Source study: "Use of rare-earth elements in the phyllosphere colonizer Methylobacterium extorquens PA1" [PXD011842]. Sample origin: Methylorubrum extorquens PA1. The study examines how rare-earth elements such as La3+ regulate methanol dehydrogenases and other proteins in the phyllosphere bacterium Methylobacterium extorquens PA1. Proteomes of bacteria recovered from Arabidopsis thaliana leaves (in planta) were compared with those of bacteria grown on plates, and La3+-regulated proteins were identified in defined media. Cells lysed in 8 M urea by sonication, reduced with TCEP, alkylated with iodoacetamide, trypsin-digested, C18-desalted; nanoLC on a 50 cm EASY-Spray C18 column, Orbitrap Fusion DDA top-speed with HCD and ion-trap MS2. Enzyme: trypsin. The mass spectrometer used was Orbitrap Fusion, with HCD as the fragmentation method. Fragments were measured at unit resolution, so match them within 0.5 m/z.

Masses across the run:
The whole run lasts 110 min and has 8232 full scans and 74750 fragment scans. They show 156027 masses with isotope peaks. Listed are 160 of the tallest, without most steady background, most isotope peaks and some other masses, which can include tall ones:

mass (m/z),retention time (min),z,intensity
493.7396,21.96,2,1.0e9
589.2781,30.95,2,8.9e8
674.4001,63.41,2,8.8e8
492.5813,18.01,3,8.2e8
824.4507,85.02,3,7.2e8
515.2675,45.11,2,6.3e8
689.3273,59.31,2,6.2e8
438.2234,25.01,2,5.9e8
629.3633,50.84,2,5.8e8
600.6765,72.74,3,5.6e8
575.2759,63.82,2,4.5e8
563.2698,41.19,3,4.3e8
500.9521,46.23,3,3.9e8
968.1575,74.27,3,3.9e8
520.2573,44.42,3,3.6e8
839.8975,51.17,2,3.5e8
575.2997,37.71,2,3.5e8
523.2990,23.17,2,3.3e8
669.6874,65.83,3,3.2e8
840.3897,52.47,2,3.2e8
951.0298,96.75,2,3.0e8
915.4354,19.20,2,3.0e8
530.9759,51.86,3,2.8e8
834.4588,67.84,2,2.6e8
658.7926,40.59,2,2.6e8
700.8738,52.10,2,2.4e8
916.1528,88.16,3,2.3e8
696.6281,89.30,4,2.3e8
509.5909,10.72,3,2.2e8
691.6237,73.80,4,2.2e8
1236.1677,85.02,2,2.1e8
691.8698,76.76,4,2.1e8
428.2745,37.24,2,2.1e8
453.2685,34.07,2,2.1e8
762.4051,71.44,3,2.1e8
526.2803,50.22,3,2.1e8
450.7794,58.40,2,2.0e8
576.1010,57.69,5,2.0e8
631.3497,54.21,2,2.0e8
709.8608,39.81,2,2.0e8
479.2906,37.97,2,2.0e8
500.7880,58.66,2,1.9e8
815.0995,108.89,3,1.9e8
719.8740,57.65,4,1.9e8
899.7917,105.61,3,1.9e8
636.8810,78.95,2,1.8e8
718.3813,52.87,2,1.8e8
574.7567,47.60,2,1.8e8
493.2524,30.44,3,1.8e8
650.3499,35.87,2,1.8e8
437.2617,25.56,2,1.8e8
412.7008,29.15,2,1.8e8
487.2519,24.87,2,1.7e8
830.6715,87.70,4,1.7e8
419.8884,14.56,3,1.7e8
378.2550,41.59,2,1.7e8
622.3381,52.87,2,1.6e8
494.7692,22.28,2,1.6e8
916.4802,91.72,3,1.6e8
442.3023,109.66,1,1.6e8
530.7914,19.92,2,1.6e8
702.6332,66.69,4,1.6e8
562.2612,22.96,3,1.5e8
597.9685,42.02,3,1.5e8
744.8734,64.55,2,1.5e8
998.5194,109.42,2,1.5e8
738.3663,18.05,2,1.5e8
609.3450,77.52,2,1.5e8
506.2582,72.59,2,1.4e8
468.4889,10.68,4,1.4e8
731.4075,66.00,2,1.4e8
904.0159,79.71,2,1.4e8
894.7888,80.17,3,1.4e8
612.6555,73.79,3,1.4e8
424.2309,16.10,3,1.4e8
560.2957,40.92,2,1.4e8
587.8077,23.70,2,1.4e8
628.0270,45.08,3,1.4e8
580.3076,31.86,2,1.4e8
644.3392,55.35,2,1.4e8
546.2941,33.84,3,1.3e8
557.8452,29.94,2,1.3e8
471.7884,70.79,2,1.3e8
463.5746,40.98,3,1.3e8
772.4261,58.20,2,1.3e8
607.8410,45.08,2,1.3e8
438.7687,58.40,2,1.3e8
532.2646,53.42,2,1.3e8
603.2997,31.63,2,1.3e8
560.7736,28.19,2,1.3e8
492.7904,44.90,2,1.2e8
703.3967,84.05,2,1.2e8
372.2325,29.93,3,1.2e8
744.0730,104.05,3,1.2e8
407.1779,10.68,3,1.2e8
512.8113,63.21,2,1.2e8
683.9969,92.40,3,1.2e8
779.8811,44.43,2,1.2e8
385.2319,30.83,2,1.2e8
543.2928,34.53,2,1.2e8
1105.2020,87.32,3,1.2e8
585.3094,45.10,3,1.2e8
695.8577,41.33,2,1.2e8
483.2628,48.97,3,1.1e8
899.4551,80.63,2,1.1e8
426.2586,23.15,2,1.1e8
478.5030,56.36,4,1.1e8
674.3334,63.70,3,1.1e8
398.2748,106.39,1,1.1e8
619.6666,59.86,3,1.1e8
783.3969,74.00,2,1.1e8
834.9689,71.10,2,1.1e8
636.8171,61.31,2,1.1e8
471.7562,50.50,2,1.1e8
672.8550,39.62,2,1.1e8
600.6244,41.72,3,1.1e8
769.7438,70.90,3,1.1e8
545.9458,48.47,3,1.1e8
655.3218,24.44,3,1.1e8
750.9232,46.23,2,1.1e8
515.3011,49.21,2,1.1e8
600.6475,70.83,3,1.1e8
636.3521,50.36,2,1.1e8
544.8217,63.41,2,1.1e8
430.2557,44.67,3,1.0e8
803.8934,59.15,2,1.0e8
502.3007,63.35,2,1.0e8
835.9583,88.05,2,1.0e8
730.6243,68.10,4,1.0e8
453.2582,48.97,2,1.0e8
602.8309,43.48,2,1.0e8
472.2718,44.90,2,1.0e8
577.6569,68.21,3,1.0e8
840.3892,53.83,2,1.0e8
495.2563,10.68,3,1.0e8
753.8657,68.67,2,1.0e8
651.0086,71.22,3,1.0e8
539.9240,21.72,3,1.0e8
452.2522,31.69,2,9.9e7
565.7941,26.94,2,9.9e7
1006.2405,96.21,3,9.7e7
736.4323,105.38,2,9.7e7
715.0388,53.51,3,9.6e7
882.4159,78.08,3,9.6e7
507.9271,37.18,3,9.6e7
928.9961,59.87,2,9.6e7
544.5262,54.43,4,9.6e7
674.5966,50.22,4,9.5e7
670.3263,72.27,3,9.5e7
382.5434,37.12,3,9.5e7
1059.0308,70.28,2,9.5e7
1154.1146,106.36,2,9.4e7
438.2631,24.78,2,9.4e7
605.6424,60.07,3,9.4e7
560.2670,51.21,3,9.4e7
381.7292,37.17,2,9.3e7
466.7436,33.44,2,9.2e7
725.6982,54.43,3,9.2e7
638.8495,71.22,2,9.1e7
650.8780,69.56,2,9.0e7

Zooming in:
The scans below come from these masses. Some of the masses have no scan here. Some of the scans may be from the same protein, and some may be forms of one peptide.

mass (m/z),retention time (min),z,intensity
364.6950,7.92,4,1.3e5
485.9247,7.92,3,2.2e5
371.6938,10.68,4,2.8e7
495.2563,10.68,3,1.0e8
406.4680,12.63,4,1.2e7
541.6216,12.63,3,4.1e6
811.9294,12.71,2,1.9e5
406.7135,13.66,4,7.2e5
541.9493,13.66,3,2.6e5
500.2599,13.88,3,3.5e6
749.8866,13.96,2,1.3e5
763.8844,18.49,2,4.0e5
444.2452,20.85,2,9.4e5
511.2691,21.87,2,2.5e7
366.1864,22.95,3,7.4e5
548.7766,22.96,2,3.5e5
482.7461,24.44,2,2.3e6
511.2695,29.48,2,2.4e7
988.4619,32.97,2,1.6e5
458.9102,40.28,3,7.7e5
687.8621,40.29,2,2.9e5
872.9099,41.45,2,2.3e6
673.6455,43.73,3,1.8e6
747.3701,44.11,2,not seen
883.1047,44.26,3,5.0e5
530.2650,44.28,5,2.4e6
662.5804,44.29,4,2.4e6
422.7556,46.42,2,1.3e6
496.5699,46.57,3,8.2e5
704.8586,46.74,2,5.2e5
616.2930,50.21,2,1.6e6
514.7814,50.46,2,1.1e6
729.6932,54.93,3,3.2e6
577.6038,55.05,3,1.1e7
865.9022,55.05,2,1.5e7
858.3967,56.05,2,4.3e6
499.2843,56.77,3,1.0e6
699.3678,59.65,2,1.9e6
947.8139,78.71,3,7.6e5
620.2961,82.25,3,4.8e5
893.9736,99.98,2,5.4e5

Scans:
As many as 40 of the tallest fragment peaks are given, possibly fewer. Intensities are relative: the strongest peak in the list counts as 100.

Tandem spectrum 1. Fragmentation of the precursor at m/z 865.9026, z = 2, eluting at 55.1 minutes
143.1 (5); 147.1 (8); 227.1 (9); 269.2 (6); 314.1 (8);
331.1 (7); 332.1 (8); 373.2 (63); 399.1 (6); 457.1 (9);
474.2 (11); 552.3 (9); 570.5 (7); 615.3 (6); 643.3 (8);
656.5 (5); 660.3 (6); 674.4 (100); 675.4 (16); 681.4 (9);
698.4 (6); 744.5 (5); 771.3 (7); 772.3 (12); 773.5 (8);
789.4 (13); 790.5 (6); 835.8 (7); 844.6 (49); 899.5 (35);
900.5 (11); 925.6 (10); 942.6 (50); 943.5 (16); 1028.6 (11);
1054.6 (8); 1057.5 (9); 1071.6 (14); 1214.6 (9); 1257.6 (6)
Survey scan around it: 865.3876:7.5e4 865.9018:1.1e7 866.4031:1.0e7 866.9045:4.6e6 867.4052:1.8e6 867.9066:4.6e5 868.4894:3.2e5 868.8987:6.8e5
Matched peaks:
147.1,y1
373.2,y3
674.4,y6
942.6,y8
1071.6,y9
1257.6,y10
143.1,b2
314.1,b4
474.2,b5
660.3,b6
789.4,b7
1057.5,b9
656.5,y6-H2O
1054.6,y9-NH3
457.1,b5-NH3
643.3,b6-NH3
771.3,b7-H2O
772.3,b7-NH3
675.4,y6 M+1
790.5,b7 M+1
943.5,y8 M+1
Top candidate: AAGNC[Carbamidomethyl]WEPK[Carbamyl]PGFPEK
How sure: fairly confident, 90%
Protein: Methanol dehydrogenase [cytochrome c] subunit 2 (mxaI, A0A2N9AL61, Methylorubrum extorquens)

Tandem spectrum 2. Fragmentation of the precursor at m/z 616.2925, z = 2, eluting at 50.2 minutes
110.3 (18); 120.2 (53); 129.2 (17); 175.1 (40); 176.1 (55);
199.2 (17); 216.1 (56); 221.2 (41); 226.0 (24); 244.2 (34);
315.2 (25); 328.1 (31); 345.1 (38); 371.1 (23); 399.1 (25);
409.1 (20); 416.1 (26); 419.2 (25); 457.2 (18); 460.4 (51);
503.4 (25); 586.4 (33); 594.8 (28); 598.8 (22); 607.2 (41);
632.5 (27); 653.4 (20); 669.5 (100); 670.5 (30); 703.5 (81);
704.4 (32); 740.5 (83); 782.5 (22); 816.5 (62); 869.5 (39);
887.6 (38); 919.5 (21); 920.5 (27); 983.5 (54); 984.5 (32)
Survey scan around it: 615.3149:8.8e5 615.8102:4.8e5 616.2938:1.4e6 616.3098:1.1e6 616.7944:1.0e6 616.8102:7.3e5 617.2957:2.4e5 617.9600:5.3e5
Matched peaks:
175.1,y1
419.2,y3
669.5,y5
740.5,y6
371.1,y6++
869.5,y7
983.5,y8
345.1,b3-H2O
632.5,b6-H2O
221.2,a2
607.2,p-H2O++
670.5,y5 M+1
984.5,y8 M+1
Top candidate: FTNEASYLMR
How sure: confident, 99%
Protein: Formate dehydrogenase alpha subunit (Tat pathway signal) (fdh3A, A0A1P8QL43, Methylorubrum extorquens)

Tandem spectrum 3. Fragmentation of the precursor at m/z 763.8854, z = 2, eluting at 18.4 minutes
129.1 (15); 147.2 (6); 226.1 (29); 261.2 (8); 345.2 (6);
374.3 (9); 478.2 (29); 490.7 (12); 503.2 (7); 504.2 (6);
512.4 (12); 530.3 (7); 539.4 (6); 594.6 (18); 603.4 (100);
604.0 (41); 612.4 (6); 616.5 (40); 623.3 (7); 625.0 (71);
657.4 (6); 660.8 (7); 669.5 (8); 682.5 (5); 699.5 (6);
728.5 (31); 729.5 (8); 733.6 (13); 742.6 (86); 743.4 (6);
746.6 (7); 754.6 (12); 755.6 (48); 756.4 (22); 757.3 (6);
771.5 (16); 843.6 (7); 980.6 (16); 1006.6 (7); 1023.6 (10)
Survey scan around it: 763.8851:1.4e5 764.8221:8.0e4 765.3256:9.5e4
Matched peaks: nothing assigned
Top candidate: unidentified

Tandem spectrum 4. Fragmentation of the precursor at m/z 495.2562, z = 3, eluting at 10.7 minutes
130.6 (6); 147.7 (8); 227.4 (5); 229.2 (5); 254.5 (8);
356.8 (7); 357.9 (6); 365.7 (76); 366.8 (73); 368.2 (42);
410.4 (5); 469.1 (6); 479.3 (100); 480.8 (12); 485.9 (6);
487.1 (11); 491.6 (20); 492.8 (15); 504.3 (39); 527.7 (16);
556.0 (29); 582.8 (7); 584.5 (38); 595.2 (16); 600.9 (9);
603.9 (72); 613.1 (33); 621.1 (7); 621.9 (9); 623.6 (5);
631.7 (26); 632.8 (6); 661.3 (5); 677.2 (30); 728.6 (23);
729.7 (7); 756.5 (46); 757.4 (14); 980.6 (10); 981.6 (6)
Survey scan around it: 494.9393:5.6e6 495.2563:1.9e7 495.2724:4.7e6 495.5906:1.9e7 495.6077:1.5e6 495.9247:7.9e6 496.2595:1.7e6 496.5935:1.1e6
Matched peaks:
631.7,y5
728.6,y6
980.6,y8
504.3,b4
756.5,b6
491.6,b8++
556.0,b9++
623.6,b5-H2O
632.8,y5 M+1
729.7,y6 M+1
757.4,b6 M+1
Top candidate: YDPKHDPKELNK
How sure: fairly confident, 85%
Protein: Methanol dehydrogenase [cytochrome c] subunit 2 (mxaI, A0A2N9AL61, Methylorubrum extorquens)

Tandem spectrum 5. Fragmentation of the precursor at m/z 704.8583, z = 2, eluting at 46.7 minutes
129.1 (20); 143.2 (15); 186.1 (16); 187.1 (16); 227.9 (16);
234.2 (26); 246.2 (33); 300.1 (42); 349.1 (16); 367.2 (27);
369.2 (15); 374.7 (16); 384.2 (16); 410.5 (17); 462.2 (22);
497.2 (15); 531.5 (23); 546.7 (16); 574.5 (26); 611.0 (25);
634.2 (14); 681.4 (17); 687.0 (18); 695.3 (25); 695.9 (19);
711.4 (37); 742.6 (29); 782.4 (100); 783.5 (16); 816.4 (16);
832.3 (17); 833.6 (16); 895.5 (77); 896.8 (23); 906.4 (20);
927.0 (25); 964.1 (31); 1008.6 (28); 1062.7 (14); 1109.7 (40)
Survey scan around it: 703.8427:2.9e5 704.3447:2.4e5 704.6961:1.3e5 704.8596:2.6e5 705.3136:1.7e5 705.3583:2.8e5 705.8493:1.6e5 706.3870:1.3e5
Matched peaks:
234.2,y2
711.4,y6
782.4,y7
895.5,y8
1008.6,y9
1109.7,y10
300.1,b3
129.1,y1-H2O
384.2,b4-NH3
681.4,b7-NH3
695.9,p-H2O++
783.5,y7 M+1
Top candidate: NGQTLLAENSFSK
How sure: confident, 99%
Protein: Formate dehydrogenase alpha subunit (Tat pathway signal) (fdh3A, A0A1P8QL43, Methylorubrum extorquens)

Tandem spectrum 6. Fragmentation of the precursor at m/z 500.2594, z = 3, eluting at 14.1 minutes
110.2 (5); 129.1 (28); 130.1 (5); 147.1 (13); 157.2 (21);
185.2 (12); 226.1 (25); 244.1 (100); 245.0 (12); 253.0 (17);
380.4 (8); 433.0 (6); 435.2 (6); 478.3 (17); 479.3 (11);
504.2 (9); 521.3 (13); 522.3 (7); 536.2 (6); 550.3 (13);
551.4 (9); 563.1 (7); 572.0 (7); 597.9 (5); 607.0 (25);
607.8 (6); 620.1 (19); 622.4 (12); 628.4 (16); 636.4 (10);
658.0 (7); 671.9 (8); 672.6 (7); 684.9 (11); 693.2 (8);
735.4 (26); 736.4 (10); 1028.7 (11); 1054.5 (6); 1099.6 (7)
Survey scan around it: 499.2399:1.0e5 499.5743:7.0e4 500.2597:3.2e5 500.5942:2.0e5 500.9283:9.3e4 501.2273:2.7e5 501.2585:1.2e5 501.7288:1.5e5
Matched peaks:
147.1,y1
244.1,y2
636.4,y11++
671.9,y12++
157.2,b1
628.4,b11++
226.1,y2-H2O
478.3,y4-H2O
129.1,a1 or y1-H2O
110.2,immonium H
Top candidate: [Carbamyl]-IAGSKYDPKHDPK
How sure: leaning, 65%
Alternative assignments: IAGSKYDPK[Carbamyl]HDPK (doubtful, 20%)
Too few site-determining ions to place the modification firmly.
Protein: Methanol dehydrogenase [cytochrome c] subunit 2 (mxaI, A0A2N9AL61, Methylorubrum extorquens)

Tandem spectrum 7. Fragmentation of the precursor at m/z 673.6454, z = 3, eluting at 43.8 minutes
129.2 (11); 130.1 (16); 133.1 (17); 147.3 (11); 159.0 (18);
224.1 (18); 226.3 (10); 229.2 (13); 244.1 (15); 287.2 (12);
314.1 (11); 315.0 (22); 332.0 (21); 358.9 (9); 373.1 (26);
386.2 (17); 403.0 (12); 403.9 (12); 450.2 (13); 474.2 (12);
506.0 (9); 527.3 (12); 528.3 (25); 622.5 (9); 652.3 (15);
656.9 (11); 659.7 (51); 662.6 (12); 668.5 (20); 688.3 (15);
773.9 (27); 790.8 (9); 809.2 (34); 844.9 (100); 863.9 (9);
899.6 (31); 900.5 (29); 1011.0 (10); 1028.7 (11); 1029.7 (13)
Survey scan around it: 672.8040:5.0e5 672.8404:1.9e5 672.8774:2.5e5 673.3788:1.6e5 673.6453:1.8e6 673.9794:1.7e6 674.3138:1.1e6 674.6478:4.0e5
Matched peaks:
147.3,y1
373.1,y3
899.6,y8
450.2,y8++
809.2,y14++
332.0,b2
474.2,b4
130.1,y1-NH3
315.0,b2-NH3
314.1,b2-H2O or b6-H2O++
403.0,b3 or b7++
159.0,immonium W
Top candidate: [Carbamyl]-C[Carbamidomethyl]KAAGNC[Carbamidomethyl]WEPKPGFPEK
How sure: doubtful, 30%
Alternative assignments: C[Carbamidomethyl]K[Carbamyl]AAGNC[Carbamidomethyl]WEPKPGFPEK (doubtful, 5%)
Too few site-determining ions to place the modification firmly.
Protein: Methanol dehydrogenase [cytochrome c] subunit 2 (mxaI, A0A2N9AL61, Methylorubrum extorquens), if the peptide is right

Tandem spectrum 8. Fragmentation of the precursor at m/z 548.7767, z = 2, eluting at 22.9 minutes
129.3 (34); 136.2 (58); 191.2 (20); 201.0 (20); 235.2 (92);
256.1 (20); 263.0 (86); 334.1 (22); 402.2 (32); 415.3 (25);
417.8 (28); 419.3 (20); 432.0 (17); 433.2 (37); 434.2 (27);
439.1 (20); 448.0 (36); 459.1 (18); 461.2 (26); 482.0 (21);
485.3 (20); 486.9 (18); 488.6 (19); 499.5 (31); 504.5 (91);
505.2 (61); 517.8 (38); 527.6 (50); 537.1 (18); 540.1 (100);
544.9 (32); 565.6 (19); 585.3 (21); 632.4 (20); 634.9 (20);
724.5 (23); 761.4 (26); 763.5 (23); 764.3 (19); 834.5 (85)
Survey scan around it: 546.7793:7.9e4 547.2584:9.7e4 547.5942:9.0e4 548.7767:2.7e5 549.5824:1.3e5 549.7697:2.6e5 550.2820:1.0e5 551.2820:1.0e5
Matched peaks:
402.2,y3
632.4,y5
763.5,y6
834.5,y7
417.8,y7++
499.5,y8++
263.0,b2
334.1,b3
129.3,y1-H2O
235.2,a2
540.1,p-H2O++
136.2,immonium Y
Top candidate: VYAMDDVRK
How sure: confident, 99%
Protein: Formate dehydrogenase alpha subunit (Tat pathway signal) (fdh3A, A0A1P8QL43, Methylorubrum extorquens)

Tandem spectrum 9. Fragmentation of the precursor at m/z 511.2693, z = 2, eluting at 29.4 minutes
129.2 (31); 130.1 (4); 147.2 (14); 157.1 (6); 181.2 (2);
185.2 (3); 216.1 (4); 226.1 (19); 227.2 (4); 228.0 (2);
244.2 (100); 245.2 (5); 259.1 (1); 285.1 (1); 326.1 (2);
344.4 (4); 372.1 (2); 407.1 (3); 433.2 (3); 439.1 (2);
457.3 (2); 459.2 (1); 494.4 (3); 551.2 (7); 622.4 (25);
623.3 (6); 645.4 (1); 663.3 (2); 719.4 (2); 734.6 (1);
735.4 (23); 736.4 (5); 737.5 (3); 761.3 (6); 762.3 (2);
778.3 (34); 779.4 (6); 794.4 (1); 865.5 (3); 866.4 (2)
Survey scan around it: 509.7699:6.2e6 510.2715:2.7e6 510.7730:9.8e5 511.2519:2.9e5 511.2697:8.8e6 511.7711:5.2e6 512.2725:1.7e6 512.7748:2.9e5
Matched peaks:
147.2,y1
244.2,y2
865.5,y8
433.2,y8++
157.1,b1
372.1,b4
663.3,b6
778.3,b7
226.1,y2-H2O
719.4,y6-H2O
645.4,b6-H2O
761.3,b7-NH3
129.2,a1
762.3,b7-NH3 M+1
779.4,b7 M+1
866.4,y8 M+1
Top candidate: [Carbamyl]-IAGSKYDPK
How sure: fairly confident, 90%
Protein: Methanol dehydrogenase [cytochrome c] subunit 2 (mxaI, A0A2N9AL61, Methylorubrum extorquens)

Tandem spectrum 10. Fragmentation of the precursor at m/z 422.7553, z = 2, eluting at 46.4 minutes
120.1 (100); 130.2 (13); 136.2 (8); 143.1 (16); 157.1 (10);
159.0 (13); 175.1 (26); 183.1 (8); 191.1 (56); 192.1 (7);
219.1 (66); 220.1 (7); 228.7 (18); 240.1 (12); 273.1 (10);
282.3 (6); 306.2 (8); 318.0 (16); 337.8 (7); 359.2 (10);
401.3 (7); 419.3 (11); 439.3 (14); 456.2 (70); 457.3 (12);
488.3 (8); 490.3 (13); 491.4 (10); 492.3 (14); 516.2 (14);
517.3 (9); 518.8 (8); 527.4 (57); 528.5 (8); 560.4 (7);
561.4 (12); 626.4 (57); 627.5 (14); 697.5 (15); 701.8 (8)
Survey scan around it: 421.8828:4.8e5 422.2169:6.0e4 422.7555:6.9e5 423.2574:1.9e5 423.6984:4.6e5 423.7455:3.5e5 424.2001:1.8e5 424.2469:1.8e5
Matched peaks:
175.1,y1
359.2,y3
456.2,y4
228.7,y4++
527.4,y5
626.4,y6
697.5,y7
219.1,b2
318.0,b3
157.1,y1-H2O
439.3,y4-NH3
191.1,a2
457.3,y4 M+1
528.5,y5 M+1
627.5,y6 M+1
Top candidate: FAVAPLAR
How sure: confident, 99%
Protein: Adenine deaminase (ade, A0AAX3WAQ3, Methylorubrum extorquens)

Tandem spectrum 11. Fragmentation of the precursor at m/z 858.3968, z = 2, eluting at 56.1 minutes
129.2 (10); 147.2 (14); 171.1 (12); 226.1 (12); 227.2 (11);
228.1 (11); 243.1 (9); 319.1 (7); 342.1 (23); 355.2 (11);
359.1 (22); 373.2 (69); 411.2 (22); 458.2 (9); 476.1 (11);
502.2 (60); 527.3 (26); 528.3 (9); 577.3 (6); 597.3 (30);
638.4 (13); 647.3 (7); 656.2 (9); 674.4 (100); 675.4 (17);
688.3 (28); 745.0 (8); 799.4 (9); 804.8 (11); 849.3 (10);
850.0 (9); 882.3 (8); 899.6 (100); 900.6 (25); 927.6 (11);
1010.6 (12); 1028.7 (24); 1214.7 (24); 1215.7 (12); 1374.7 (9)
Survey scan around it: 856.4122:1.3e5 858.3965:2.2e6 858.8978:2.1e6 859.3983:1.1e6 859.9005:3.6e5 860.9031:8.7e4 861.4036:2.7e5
Compared with scan 1, the neutral mass is about 15.01 Da lighter. Shared peaks include that scan's y1, y3 and y6.
Matched peaks:
147.2,y1
373.2,y3
577.3,y5
674.4,y6
899.6,y8
1028.7,y9
1214.7,y10
1374.7,y11
745.0,y12++
171.1,b2
228.1,b3
342.1,b4
502.2,b5
688.3,b6
129.2,y1-H2O
355.2,y3-H2O
1010.6,y9-H2O
799.4,b7-H2O
849.3,p-H2O++
675.4,y6 M+1
900.6,y8 M+1
1215.7,y10 M+1
Top candidate: [Formyl]-AAGNC[Carbamidomethyl]WEPKPGFPEK
How sure: fairly confident, 90%
Protein: Methanol dehydrogenase [cytochrome c] subunit 2 (mxaI, A0A2N9AL61, Methylorubrum extorquens)

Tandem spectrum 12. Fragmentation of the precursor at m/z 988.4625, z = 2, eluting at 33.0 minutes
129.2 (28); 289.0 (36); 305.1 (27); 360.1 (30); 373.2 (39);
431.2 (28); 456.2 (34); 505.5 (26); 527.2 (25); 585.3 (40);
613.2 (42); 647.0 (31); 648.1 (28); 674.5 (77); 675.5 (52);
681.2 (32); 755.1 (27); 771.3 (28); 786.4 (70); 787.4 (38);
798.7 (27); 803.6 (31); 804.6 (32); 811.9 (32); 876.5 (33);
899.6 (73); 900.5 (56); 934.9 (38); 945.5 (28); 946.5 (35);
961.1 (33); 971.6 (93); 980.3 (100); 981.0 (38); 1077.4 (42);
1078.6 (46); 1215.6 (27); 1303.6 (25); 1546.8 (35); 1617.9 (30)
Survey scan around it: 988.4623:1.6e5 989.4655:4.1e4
Relative to scan 11, this peptide measures about 260.13 Da heavier. The peaks in common include scan 11's y3, y6 and y8. Shifted by that mass: scan 11's b2 to 431.2 (b4 here).
Matched peaks:
373.2,y3
674.5,y6
899.6,y8
289.0,b2
360.1,b3
431.2,b4
1077.4,b9
129.2,y1-H2O
585.3,b6-NH3
980.3,p-NH3++
Top candidate: C[Carbamidomethyl]KAAGNC[Carbamidomethyl]WEPKPGFPEK
How sure: fairly confident, 90%
Protein: Methanol dehydrogenase [cytochrome c] subunit 2 (mxaI, A0A2N9AL61, Methylorubrum extorquens)

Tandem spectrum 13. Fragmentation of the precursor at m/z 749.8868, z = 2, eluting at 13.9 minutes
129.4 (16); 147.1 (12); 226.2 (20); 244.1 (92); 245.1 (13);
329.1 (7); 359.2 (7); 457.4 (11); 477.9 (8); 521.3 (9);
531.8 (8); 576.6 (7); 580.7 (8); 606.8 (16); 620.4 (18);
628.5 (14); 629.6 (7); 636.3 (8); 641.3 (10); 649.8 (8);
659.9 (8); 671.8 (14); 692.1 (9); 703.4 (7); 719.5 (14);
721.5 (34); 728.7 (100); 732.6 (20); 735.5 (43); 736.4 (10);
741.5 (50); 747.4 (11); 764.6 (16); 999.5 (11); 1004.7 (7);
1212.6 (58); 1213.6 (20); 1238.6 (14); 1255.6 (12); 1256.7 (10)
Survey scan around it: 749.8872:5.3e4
Relative to scan 9, this peptide measures about 477.24 Da heavier. Recurring here: that scan's y1 and y2. Shifted by that mass, divided by the ion's charge: that scan's b7 to 1255.6 (b11 here), y8++ to 671.8 (y12++ here).
Matched peaks:
147.1,y1
244.1,y2
359.2,y3
721.5,y6
999.5,y8
636.3,y11++
671.8,y12++
1255.6,b11
628.5,b11++
226.2,y2-H2O
703.4,y6-H2O
1238.6,b11-NH3
1256.7,b11 M+1
Top candidate: [Carbamyl]-IAGSKYDPKHDPK
How sure: leaning, 80%
Alternative assignments: IAGSKYDPK[Carbamyl]HDPK (doubtful, 5%)
Too few site-determining ions to place the modification firmly.
Protein: Methanol dehydrogenase [cytochrome c] subunit 2 (mxaI, A0A2N9AL61, Methylorubrum extorquens)

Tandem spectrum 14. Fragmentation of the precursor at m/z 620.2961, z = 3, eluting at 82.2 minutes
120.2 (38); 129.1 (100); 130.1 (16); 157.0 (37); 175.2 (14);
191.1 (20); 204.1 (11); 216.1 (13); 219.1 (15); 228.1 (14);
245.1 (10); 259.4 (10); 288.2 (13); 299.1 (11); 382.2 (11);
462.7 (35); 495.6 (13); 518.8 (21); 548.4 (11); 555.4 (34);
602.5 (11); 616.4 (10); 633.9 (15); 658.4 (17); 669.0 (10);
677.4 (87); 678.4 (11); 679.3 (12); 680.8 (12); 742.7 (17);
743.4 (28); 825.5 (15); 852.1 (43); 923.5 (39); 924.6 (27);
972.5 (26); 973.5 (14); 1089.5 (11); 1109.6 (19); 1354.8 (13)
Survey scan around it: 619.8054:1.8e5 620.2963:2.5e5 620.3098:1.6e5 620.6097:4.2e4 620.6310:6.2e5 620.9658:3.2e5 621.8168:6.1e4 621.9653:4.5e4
Matched peaks:
204.1,y2
825.5,y7
972.5,y8
1109.6,y9
555.4,y9++
677.4,y11++
742.7,y12++
852.1,y14++
157.0,b2
228.1,b3
129.1,a2 or y1-H2O
495.6,y12+++ or y4
120.2,immonium F
973.5,y8 M+1
Top candidate: GVAFMPFHFSGWYQGK
How sure: confident, 99%
Protein: Formate dehydrogenase alpha subunit (Tat pathway signal) (fdh3A, A0A1P8QL43, Methylorubrum extorquens)

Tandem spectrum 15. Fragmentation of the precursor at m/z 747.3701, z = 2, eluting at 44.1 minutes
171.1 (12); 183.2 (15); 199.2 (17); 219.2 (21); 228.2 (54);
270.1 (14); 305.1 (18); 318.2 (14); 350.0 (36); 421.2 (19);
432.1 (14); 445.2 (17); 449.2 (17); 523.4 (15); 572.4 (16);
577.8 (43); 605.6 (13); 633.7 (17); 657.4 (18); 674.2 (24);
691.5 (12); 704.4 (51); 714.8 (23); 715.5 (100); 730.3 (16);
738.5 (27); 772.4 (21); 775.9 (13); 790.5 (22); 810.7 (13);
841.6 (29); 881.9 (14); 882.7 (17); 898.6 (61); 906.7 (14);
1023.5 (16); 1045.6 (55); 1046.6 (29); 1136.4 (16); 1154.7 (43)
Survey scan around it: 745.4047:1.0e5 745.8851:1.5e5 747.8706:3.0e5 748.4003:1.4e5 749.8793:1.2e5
Matched peaks:
704.4,y7
841.6,y8
898.6,y9
1045.6,y10
523.4,y10++
219.2,b2
350.0,b3
449.2,b4
790.5,b7
572.4,y5-H2O
772.4,b7-H2O
738.5,p-H2O++
1046.6,y10 M+1
Top candidate: AFMVFGHGGNTVTR
How sure: fairly confident, 90%
Protein: Formate dehydrogenase alpha subunit (Tat pathway signal) (fdh3A, A0A1P8QL43, Methylorubrum extorquens)

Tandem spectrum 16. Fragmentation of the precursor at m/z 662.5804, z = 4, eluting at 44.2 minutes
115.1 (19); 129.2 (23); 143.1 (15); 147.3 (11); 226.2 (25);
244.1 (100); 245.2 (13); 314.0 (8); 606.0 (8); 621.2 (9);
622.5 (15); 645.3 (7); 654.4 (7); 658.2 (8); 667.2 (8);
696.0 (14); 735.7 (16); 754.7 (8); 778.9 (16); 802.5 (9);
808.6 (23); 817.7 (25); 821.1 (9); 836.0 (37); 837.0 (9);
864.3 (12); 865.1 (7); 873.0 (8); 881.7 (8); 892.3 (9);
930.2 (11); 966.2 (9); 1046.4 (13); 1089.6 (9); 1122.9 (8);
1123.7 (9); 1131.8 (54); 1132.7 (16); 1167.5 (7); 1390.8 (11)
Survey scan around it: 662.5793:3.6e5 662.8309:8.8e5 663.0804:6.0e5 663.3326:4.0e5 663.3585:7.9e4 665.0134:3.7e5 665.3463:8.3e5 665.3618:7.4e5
Relative to scan 1, the neutral mass is about 916.50 Da heavier. The peaks in common include that scan's b2, b4 and y1.
Matched peaks:
147.3,y1
244.1,y2
667.2,y12++
817.7,y15++
881.7,y16++
930.2,y17++
1167.5,y20++
778.9,y20+++
143.1,b2
314.0,b4
892.3,b16++
802.5,b22+++
129.2,y1-H2O
226.2,y2-H2O
1089.6,y10-NH3
808.6,y15-H2O++
115.1,a2
Top candidate: AAGNC[Carbamidomethyl]WEPKPGFPEKIAGSKYDPK
How sure: fairly confident, 90%
Protein: Methanol dehydrogenase [cytochrome c] subunit 2 (mxaI, A0A2N9AL61, Methylorubrum extorquens)

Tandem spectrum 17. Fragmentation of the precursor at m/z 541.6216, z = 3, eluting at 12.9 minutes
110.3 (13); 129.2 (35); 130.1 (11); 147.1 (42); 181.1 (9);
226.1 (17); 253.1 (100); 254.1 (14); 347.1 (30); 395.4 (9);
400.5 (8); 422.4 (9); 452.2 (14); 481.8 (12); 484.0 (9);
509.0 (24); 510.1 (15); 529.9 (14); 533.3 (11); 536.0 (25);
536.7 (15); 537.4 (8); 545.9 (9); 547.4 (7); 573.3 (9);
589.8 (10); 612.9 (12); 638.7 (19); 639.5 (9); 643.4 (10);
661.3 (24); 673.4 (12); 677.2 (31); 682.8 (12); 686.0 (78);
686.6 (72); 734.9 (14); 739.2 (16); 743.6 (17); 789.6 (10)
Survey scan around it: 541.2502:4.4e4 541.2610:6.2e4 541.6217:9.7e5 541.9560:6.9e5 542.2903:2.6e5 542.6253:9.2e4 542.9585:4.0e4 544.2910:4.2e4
Matched peaks:
147.1,y1
347.1,y3
533.3,y5
661.3,y6
789.6,y7
395.4,y7++
452.2,y8++
509.0,y9++
573.3,y10++
686.0,y12++
743.6,y13++
253.1,b2
481.8,b8++
545.9,b9++
638.7,b11++
682.8,b12++
739.2,b13++
129.2,y1-H2O
673.4,b12-H2O++
Top candidate: HDPKELNKQADSIK
How sure: confident, 99%
Protein: Methanol dehydrogenase [cytochrome c] subunit 2 (mxaI, A0A2N9AL61, Methylorubrum extorquens)

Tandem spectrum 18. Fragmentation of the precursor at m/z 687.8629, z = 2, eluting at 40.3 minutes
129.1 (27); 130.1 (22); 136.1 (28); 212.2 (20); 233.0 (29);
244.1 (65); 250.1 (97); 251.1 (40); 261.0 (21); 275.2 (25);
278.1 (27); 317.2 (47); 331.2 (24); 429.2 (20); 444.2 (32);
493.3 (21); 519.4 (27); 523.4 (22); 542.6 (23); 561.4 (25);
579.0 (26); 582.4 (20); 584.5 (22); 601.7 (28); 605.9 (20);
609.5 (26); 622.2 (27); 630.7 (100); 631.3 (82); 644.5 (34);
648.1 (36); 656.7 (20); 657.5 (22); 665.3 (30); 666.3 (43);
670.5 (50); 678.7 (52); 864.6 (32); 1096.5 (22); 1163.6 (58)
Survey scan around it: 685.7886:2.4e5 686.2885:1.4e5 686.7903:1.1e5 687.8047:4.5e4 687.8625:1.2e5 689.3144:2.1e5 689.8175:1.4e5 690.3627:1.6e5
Matched peaks:
244.1,y2
444.2,y4
864.6,y7
1163.6,y10
582.4,y10++
630.7,y11++
212.2,b3
129.1,y1-H2O
493.3,b6-H2O
678.7,p-H2O++
Top candidate: GGPPTTPWHSLPK
How sure: fairly confident, 90%
Protein: Adenine deaminase (ade, A0AAX3WAQ3, Methylorubrum extorquens)

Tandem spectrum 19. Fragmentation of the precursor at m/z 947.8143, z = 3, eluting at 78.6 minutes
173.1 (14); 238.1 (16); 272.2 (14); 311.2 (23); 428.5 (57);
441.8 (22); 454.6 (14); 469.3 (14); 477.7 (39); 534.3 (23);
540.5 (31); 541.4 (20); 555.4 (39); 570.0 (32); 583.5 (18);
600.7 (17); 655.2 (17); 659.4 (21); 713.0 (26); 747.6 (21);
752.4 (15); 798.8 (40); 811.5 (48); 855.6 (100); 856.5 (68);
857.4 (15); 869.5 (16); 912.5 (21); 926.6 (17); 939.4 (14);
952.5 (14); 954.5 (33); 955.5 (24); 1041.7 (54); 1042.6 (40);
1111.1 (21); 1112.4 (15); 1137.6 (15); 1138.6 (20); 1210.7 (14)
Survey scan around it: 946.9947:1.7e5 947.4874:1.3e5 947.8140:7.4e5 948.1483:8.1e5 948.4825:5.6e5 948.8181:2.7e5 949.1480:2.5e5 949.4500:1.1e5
Matched peaks:
798.8,y7
855.6,y8
428.5,y8++
926.6,y9
600.7,y12++
952.5,y18++
583.5,b6
272.2,y2 or b3
856.5,y8 M+1
Top candidate: VGDLVVLELEETDETSGEAGLDALNPR
How sure: doubtful, 25%

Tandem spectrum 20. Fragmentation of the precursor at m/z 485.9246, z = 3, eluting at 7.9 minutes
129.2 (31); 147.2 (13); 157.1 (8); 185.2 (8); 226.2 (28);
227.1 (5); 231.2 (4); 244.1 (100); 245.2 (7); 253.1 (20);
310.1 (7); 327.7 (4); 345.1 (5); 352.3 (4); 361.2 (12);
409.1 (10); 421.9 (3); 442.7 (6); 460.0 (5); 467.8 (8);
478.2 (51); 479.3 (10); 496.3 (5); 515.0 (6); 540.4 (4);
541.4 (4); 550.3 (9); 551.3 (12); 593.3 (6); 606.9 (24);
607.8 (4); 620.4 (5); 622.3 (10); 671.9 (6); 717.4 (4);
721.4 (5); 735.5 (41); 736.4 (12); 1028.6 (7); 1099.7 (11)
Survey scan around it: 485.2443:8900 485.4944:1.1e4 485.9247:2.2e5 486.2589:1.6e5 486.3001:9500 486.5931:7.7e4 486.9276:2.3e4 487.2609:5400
Matched peaks:
147.2,y1
244.1,y2
496.3,y4
721.4,y6
361.2,y6++
671.9,y12++
185.2,b2
620.4,b6
735.5,b7
606.9,b11++
129.2,y1-H2O
226.2,y2-H2O
478.2,y4-H2O
352.3,y6-H2O++
717.4,b7-H2O
540.4,b10-H2O++
157.1,a2
479.3,y4-H2O M+1
736.4,b7 M+1
Top candidate: IAGSKYDPKHDPK
How sure: confident, 99%
Protein: Methanol dehydrogenase [cytochrome c] subunit 2 (mxaI, A0A2N9AL61, Methylorubrum extorquens)

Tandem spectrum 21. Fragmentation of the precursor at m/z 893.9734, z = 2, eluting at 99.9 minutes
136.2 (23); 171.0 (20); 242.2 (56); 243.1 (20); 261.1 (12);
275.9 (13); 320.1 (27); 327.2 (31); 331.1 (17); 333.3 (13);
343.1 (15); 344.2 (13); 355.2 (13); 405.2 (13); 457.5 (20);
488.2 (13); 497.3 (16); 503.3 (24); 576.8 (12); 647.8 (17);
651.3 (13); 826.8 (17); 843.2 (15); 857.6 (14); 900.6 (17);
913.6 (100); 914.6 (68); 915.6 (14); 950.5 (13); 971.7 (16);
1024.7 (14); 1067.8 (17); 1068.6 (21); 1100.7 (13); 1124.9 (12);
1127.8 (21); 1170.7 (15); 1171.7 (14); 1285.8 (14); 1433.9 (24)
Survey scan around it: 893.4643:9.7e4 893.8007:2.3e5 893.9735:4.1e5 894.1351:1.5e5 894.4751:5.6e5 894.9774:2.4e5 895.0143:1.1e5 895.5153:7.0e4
Matched peaks:
333.3,y3
503.3,y5
913.6,y9
457.5,y9++
1170.7,y11
1285.8,y12
171.0,b2
242.2,b3
355.2,b4
971.7,b9
1100.7,b10
327.2,a4
914.6,y9 M+1
Top candidate: IGALFDAWPEAIGLGEK
How sure: confident, 99%
Protein: Adenine deaminase (ade, A0AAX3WAQ3, Methylorubrum extorquens)

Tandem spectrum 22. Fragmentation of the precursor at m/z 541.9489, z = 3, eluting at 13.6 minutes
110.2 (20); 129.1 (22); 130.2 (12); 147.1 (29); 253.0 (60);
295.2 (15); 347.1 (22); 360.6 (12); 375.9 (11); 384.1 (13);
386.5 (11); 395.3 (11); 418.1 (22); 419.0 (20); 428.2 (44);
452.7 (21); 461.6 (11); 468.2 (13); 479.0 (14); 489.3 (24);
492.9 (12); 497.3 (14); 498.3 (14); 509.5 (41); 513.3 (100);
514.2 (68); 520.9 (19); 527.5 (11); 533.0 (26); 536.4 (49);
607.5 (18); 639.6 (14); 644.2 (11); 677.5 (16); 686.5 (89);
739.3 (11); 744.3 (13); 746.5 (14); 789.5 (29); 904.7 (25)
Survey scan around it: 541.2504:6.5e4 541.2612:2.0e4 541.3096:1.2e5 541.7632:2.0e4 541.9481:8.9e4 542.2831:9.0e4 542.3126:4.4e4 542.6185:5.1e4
Compared with scan 17, this peptide measures about 0.98 Da heavier. The peaks in common include that scan's b2, b13++, y1, y3, y7, y7++ and y9++.
Matched peaks:
147.1,y1
347.1,y3
789.5,y7
395.3,y7++
452.7,y8++
509.5,y9++
686.5,y12++
744.3,y13++
253.0,b2
360.6,b6++
418.1,b7++
639.6,b11++
739.3,b13++
129.1,y1-H2O
644.2,y6-NH3
677.5,y12-H2O++
Top candidate: HDPKELN[Deamidated]KQADSIK
How sure: confident, 98%
Protein: Methanol dehydrogenase [cytochrome c] subunit 2 (mxaI, A0A2N9AL61, Methylorubrum extorquens)

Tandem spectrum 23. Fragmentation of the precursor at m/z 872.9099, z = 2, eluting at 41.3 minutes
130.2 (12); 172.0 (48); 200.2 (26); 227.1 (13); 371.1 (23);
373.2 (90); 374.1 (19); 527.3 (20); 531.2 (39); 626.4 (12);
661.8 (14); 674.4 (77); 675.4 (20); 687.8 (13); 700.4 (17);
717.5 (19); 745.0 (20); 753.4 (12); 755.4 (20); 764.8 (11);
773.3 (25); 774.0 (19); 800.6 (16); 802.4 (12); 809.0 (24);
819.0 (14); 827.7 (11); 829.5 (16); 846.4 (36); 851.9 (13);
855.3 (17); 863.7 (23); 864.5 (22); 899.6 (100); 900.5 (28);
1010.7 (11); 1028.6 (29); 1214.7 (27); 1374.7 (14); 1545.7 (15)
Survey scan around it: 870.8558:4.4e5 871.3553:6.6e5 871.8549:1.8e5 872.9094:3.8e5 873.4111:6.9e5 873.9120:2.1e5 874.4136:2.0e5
Against scan 11, the neutral mass is about 29.03 Da heavier. Recurring here: that scan's y3, y6, y8, y9, y10, y11 and y12++. Shifted by that mass: that scan's b2 to 200.2, b4 to 371.1, b5 to 531.2, b6 to 717.5.
Matched peaks:
373.2,y3
674.4,y6
802.4,y7
899.6,y8
1028.6,y9
1214.7,y10
1374.7,y11
687.8,y11++
745.0,y12++
1545.7,y13
773.3,y13++
809.0,y14++
200.2,b2
371.1,b4
531.2,b5
717.5,b6
846.4,b7
130.2,y1-NH3
1010.7,y9-H2O
700.4,b6-NH3
172.0,a2
374.1,y3 M+1
675.4,y6 M+1
900.5,y8 M+1
Top candidate: [Carbamidomethyl]-AAGNC[Carbamidomethyl]WEPKPGFPEK
How sure: fairly confident, 85%
Protein: Methanol dehydrogenase [cytochrome c] subunit 2 (mxaI, A0A2N9AL61, Methylorubrum extorquens)

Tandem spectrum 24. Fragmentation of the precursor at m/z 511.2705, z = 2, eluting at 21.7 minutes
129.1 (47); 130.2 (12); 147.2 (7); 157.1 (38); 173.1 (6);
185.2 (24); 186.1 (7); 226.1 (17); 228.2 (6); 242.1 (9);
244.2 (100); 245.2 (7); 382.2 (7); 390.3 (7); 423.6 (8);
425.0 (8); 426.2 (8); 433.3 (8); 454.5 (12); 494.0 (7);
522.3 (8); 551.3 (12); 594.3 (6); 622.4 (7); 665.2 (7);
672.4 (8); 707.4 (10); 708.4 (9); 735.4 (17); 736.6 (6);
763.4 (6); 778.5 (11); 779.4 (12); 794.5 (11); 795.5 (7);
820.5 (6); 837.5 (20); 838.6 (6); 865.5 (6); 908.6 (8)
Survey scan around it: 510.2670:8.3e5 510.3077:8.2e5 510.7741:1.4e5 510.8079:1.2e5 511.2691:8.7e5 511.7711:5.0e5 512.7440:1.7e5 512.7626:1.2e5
The same precursor as scan 9, but 8 min earlier. A modification may sit on another residue here, which would move the fragments between the two sites. Shared peaks include scan 9's b7, y1 and y2.
Matched peaks:
147.2,y1
244.2,y2
522.3,y4
837.5,y7
908.6,y8
185.2,b2
242.1,b3
778.5,b7
129.1,y1-H2O
226.1,y2-H2O
763.4,y6-NH3
820.5,y7-NH3
157.1,a2
838.6,y7 M+1
Top candidate: IAGSK[Carbamyl]YDPK
How sure: leaning, 65%
Alternative assignments: [Carbamyl]-IAGSKYDPK (doubtful, 25%)
Too few site-determining ions to place the modification firmly.
Protein: Methanol dehydrogenase [cytochrome c] subunit 2 (mxaI, A0A2N9AL61, Methylorubrum extorquens)

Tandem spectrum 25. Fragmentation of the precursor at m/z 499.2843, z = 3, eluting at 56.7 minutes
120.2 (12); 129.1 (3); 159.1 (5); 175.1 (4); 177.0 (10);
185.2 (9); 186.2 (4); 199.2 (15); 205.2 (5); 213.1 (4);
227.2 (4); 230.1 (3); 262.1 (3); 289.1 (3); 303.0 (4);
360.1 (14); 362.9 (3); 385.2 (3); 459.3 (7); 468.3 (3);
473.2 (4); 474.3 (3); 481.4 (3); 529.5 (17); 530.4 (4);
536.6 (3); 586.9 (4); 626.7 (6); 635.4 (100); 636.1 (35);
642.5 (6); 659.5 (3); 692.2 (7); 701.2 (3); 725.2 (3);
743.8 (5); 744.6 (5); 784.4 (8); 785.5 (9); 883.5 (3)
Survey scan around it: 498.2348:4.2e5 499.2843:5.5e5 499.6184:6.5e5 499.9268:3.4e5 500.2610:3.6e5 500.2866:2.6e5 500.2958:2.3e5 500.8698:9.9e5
Matched peaks:
175.1,y1
289.1,y3
360.1,y4
473.2,y5
659.5,y6
529.5,y9++
586.9,y10++
635.4,y11++
227.2,b2
362.9,b6++
883.5,y8-H2O
199.2,a2
159.1,immonium W
Top candidate: ILPDREIWIAGGR
How sure: confident, 99%
Protein: Adenine deaminase (ade, A0AAX3WAQ3, Methylorubrum extorquens)

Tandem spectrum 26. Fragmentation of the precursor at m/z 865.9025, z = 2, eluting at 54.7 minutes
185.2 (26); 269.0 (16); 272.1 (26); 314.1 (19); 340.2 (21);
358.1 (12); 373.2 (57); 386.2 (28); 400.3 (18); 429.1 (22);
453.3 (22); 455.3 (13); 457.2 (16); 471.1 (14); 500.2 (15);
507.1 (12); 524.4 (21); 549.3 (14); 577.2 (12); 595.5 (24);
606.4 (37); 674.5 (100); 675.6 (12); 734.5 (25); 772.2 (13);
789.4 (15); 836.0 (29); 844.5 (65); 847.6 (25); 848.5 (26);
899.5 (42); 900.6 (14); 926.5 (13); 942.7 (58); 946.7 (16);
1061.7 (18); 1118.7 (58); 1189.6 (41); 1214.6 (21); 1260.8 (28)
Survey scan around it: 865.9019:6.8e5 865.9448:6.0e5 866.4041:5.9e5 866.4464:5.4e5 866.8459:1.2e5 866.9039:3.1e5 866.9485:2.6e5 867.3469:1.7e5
Matched peaks:
373.2,y3
577.2,y5
674.5,y6
942.7,y8
314.1,b4
789.4,b7
606.4,b11++
457.2,b5-NH3
772.2,b7-NH3
675.6,y6 M+1
Top candidate: AAGNC[Carbamidomethyl]WEPK[Carbamyl]PGFPEK
How sure: doubtful, 35%
Protein: Methanol dehydrogenase [cytochrome c] subunit 2 (mxaI, A0A2N9AL61, Methylorubrum extorquens), if the peptide is right

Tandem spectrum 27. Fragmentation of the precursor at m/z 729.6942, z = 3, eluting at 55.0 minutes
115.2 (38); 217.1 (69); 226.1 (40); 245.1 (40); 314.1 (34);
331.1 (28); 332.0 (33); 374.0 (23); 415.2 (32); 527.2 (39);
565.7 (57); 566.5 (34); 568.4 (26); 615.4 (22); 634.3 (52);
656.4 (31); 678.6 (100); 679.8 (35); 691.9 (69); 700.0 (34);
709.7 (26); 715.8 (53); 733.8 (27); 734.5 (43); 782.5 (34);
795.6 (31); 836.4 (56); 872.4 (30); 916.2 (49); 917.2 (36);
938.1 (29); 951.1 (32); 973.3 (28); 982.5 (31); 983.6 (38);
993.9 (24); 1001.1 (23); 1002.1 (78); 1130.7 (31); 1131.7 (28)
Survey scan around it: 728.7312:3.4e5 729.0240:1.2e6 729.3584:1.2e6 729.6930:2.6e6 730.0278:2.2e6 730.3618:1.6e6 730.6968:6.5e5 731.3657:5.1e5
Matched peaks:
415.2,y8++
1130.7,y11
565.7,y11++
678.6,y13++
836.4,y15++
916.2,y16++
973.3,y17++
691.9,y19+++
115.2,b1
733.8,y14-H2O++
1131.7,y11 M+1
Top candidate: [Carbamyl]-AAGNC[Carbamidomethyl]WEPKPGFPEKIAGSK
How sure: doubtful, 30%
Protein: Methanol dehydrogenase [cytochrome c] subunit 2 (mxaI, A0A2N9AL61, Methylorubrum extorquens), if the peptide is right

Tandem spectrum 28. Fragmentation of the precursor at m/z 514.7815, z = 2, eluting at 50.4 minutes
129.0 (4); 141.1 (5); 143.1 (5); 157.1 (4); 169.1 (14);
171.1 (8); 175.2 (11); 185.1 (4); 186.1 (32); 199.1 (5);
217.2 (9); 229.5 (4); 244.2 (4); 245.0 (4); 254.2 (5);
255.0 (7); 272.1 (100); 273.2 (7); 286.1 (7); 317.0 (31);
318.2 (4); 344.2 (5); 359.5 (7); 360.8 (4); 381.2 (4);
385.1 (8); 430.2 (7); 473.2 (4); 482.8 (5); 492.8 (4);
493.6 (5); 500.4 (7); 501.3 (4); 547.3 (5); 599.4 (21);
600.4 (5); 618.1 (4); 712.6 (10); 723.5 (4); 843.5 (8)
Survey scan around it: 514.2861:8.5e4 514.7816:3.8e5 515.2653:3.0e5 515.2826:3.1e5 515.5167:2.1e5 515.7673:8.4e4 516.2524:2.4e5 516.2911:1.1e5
Matched peaks:
175.2,y1
272.1,y2
500.4,y4
599.4,y5
712.6,y6
843.5,y7
186.1,b2
317.0,b3
430.2,b4
157.1,y1-H2O
254.2,y2-H2O
169.1,b2-NH3
600.4,y5 M+1
Top candidate: ANMIVIDPR
How sure: confident, 99%
Protein: Formate dehydrogenase alpha subunit (Tat pathway signal) (fdh3A, A0A1P8QL43, Methylorubrum extorquens)

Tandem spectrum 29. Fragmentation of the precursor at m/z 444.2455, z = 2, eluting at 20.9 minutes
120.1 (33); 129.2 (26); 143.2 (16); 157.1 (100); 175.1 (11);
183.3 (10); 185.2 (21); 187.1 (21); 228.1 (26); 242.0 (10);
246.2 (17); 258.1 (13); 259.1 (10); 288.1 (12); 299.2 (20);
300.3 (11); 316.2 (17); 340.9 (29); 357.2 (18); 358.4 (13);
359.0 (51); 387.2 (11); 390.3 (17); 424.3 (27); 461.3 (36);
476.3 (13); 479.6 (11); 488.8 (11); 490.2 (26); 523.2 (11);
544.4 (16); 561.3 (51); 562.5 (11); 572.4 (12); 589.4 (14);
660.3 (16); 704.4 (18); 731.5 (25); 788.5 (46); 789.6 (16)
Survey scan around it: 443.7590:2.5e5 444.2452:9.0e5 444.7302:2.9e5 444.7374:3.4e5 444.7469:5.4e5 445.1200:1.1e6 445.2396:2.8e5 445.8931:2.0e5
Matched peaks:
246.2,y2
490.2,y4
561.3,y5
660.3,y6
731.5,y7
788.5,y8
157.1,b2
228.1,b3
299.2,a4
357.2,y3-H2O or y7-H2O++
789.6,y8 M+1
Top candidate: VGAVADEVK
How sure: confident, 99%
Protein: Adenine deaminase (ade, A0AAX3WAQ3, Methylorubrum extorquens)

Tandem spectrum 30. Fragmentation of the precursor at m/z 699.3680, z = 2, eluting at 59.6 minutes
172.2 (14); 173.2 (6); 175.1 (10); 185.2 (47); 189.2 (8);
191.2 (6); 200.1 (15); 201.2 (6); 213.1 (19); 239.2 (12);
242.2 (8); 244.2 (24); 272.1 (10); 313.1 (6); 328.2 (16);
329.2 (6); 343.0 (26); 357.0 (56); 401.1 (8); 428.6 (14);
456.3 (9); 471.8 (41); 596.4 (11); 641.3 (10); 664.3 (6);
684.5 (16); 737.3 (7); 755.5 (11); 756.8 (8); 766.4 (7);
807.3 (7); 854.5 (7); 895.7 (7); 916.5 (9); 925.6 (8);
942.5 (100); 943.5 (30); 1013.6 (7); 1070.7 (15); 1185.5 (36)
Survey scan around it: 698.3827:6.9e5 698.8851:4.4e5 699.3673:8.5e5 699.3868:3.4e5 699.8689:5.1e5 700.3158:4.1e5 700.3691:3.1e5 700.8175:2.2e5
Matched peaks:
175.1,y1
401.1,y3
942.5,y8
471.8,y8++
1013.6,y9
1070.7,y10
1185.5,y11
213.1,b2
328.2,b3
456.3,b5
925.6,y8-NH3
664.3,b7-H2O
185.2,a2
854.5,a9
943.5,y8 M+1
Top candidate: IVDGAPEAEDILR
How sure: confident, 99%
Protein: Formate dehydrogenase alpha subunit (Tat pathway signal) (fdh3A, A0A1P8QL43, Methylorubrum extorquens)

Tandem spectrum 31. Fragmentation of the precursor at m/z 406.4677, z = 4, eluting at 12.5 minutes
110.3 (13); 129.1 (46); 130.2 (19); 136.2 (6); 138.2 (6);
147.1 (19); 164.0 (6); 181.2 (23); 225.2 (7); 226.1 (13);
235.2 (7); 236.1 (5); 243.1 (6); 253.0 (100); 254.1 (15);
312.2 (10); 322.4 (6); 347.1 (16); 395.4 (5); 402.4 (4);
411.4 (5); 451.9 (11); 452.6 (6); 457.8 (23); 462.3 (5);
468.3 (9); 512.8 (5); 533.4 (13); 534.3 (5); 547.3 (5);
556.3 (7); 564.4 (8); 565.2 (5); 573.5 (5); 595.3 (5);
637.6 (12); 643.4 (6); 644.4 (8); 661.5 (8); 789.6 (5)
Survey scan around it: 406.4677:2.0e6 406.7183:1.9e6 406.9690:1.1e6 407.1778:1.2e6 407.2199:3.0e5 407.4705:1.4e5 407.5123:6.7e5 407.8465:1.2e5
Same neutral mass as scan 17, at another charge and at about the same time. The peaks in common include scan 17's b2, y1, y3, y5, y6, y7, y7++ and y10++.
Matched peaks:
147.1,y1
347.1,y3
462.3,y4
533.4,y5
661.5,y6
789.6,y7
395.4,y7++
573.5,y10++
637.6,y11++
457.8,y12+++
253.0,b2
129.1,y1-H2O
243.1,y2-NH3
643.4,y6-H2O
644.4,y6-NH3
235.2,b2-H2O
225.2,a2
534.3,y5 M+1
Top candidate: HDPKELNKQADSIK
How sure: confident, 99%
Protein: Methanol dehydrogenase [cytochrome c] subunit 2 (mxaI, A0A2N9AL61, Methylorubrum extorquens)

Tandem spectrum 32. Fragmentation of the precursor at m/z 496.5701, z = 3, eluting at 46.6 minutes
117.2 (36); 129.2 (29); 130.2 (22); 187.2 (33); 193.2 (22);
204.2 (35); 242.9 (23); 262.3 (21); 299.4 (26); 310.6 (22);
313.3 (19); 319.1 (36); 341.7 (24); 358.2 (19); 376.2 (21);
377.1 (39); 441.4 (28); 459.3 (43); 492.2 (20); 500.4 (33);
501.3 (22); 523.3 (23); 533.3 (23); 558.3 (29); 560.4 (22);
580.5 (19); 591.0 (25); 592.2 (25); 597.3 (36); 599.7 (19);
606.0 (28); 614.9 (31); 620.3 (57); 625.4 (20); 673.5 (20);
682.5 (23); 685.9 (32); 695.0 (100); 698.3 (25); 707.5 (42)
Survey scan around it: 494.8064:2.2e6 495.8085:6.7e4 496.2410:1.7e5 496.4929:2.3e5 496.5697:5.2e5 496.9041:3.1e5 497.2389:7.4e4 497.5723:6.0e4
Matched peaks:
204.2,y2
319.1,y3
376.2,y4
523.3,y5
262.3,y5++
620.3,y6
707.5,y7
558.3,y11++
614.9,y12++
695.0,y13++
625.4,b5
313.3,b5++
682.5,b6
341.7,b6++
358.2,y4-H2O
Top candidate: VC[Carbamidomethyl]LDHGVSPFGN[Deamidated]GK
How sure: confident, 98%
Protein: Formate dehydrogenase alpha subunit (Tat pathway signal) (fdh3A, A0A1P8QL43, Methylorubrum extorquens)

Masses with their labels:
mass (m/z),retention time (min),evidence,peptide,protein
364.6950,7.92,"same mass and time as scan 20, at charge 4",IAGSKYDPKHDPK,mxaI
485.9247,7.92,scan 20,IAGSKYDPKHDPK,mxaI
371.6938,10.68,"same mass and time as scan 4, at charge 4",YDPKHDPKELNK,mxaI
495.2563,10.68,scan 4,YDPKHDPKELNK,mxaI
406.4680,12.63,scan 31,HDPKELNKQADSIK,mxaI
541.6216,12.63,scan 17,HDPKELNKQADSIK,mxaI
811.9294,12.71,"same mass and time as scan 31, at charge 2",HDPKELNKQADSIK,mxaI
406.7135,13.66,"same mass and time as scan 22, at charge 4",HDPKELN[Deamidated]KQADSIK,mxaI
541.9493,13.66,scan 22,HDPKELN[Deamidated]KQADSIK,mxaI
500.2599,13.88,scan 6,[Carbamyl]-IAGSKYDPKHDPK (site uncertain),mxaI
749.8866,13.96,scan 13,[Carbamyl]-IAGSKYDPKHDPK (site uncertain),mxaI
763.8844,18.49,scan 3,unknown,-
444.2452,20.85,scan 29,VGAVADEVK,ade
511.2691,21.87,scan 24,IAGSK[Carbamyl]YDPK (site uncertain),mxaI
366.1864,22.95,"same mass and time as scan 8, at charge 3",VYAMDDVRK,fdh3A
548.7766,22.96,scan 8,VYAMDDVRK,fdh3A
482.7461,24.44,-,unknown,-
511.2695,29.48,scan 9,[Carbamyl]-IAGSKYDPK,mxaI
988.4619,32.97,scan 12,C[Carbamidomethyl]KAAGNC[Carbamidomethyl]WEPKPGFPEK,mxaI
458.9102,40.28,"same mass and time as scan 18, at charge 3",GGPPTTPWHSLPK,ade
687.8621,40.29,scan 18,GGPPTTPWHSLPK,ade
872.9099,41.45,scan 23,[Carbamidomethyl]-AAGNC[Carbamidomethyl]WEPKPGFPEK,mxaI
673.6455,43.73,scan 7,[Carbamyl]-C[Carbamidomethyl]KAAGNC[Carbamidomethyl]WEPKPGFPEK (only a guess),"mxaI, if the peptide is right"
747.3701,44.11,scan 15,AFMVFGHGGNTVTR,fdh3A
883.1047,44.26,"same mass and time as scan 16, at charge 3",AAGNC[Carbamidomethyl]WEPKPGFPEKIAGSKYDPK,mxaI
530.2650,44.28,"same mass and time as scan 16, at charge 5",AAGNC[Carbamidomethyl]WEPKPGFPEKIAGSKYDPK,mxaI
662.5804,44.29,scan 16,AAGNC[Carbamidomethyl]WEPKPGFPEKIAGSKYDPK,mxaI
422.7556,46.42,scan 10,FAVAPLAR,ade
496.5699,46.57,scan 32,VC[Carbamidomethyl]LDHGVSPFGN[Deamidated]GK,fdh3A
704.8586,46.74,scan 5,NGQTLLAENSFSK,fdh3A
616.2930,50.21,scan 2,FTNEASYLMR,fdh3A
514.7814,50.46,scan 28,ANMIVIDPR,fdh3A
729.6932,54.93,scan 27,[Carbamyl]-AAGNC[Carbamidomethyl]WEPKPGFPEKIAGSK (only a guess),"mxaI, if the peptide is right"
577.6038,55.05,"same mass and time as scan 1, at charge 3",AAGNC[Carbamidomethyl]WEPK[Carbamyl]PGFPEK,mxaI
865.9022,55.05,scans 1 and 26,AAGNC[Carbamidomethyl]WEPK[Carbamyl]PGFPEK,mxaI
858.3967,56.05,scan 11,[Formyl]-AAGNC[Carbamidomethyl]WEPKPGFPEK,mxaI
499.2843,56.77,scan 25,ILPDREIWIAGGR,ade
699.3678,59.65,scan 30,IVDGAPEAEDILR,fdh3A
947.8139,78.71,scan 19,VGDLVVLELEETDETSGEAGLDALNPR (only a guess),-
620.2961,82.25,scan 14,GVAFMPFHFSGWYQGK,fdh3A
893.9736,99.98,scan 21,IGALFDAWPEAIGLGEK,ade

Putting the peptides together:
- Scans 1, 4, 6, 9, 11, 12, 13, 16, 17, 20, 22, 23, 24 and 31: 7 peptides of Methanol dehydrogenase [cytochrome c] subunit 2 (mxaI, A0A2N9AL61, Methylorubrum extorquens). These scans cover residues 28-67 of its 96 residues. Scans 7, 26 and 27 may belong here too.
- Scans 2, 5, 8, 14, 15, 28, 30 and 32: 8 peptides of Formate dehydrogenase alpha subunit (Tat pathway signal) (fdh3A, A0A1P8QL43, Methylorubrum extorquens). These scans cover residues 174-183, 258-266, 311-319, 489-502, 597-609, 700-712, 769-782 and 919-934 of its 980 residues.
- Scans 10, 18, 21, 25 and 29: 5 peptides of Adenine deaminase (ade, A0AAX3WAQ3, Methylorubrum extorquens). These scans cover residues 9-16, 48-60, 174-190, 261-273 and 542-550 of its 601 residues.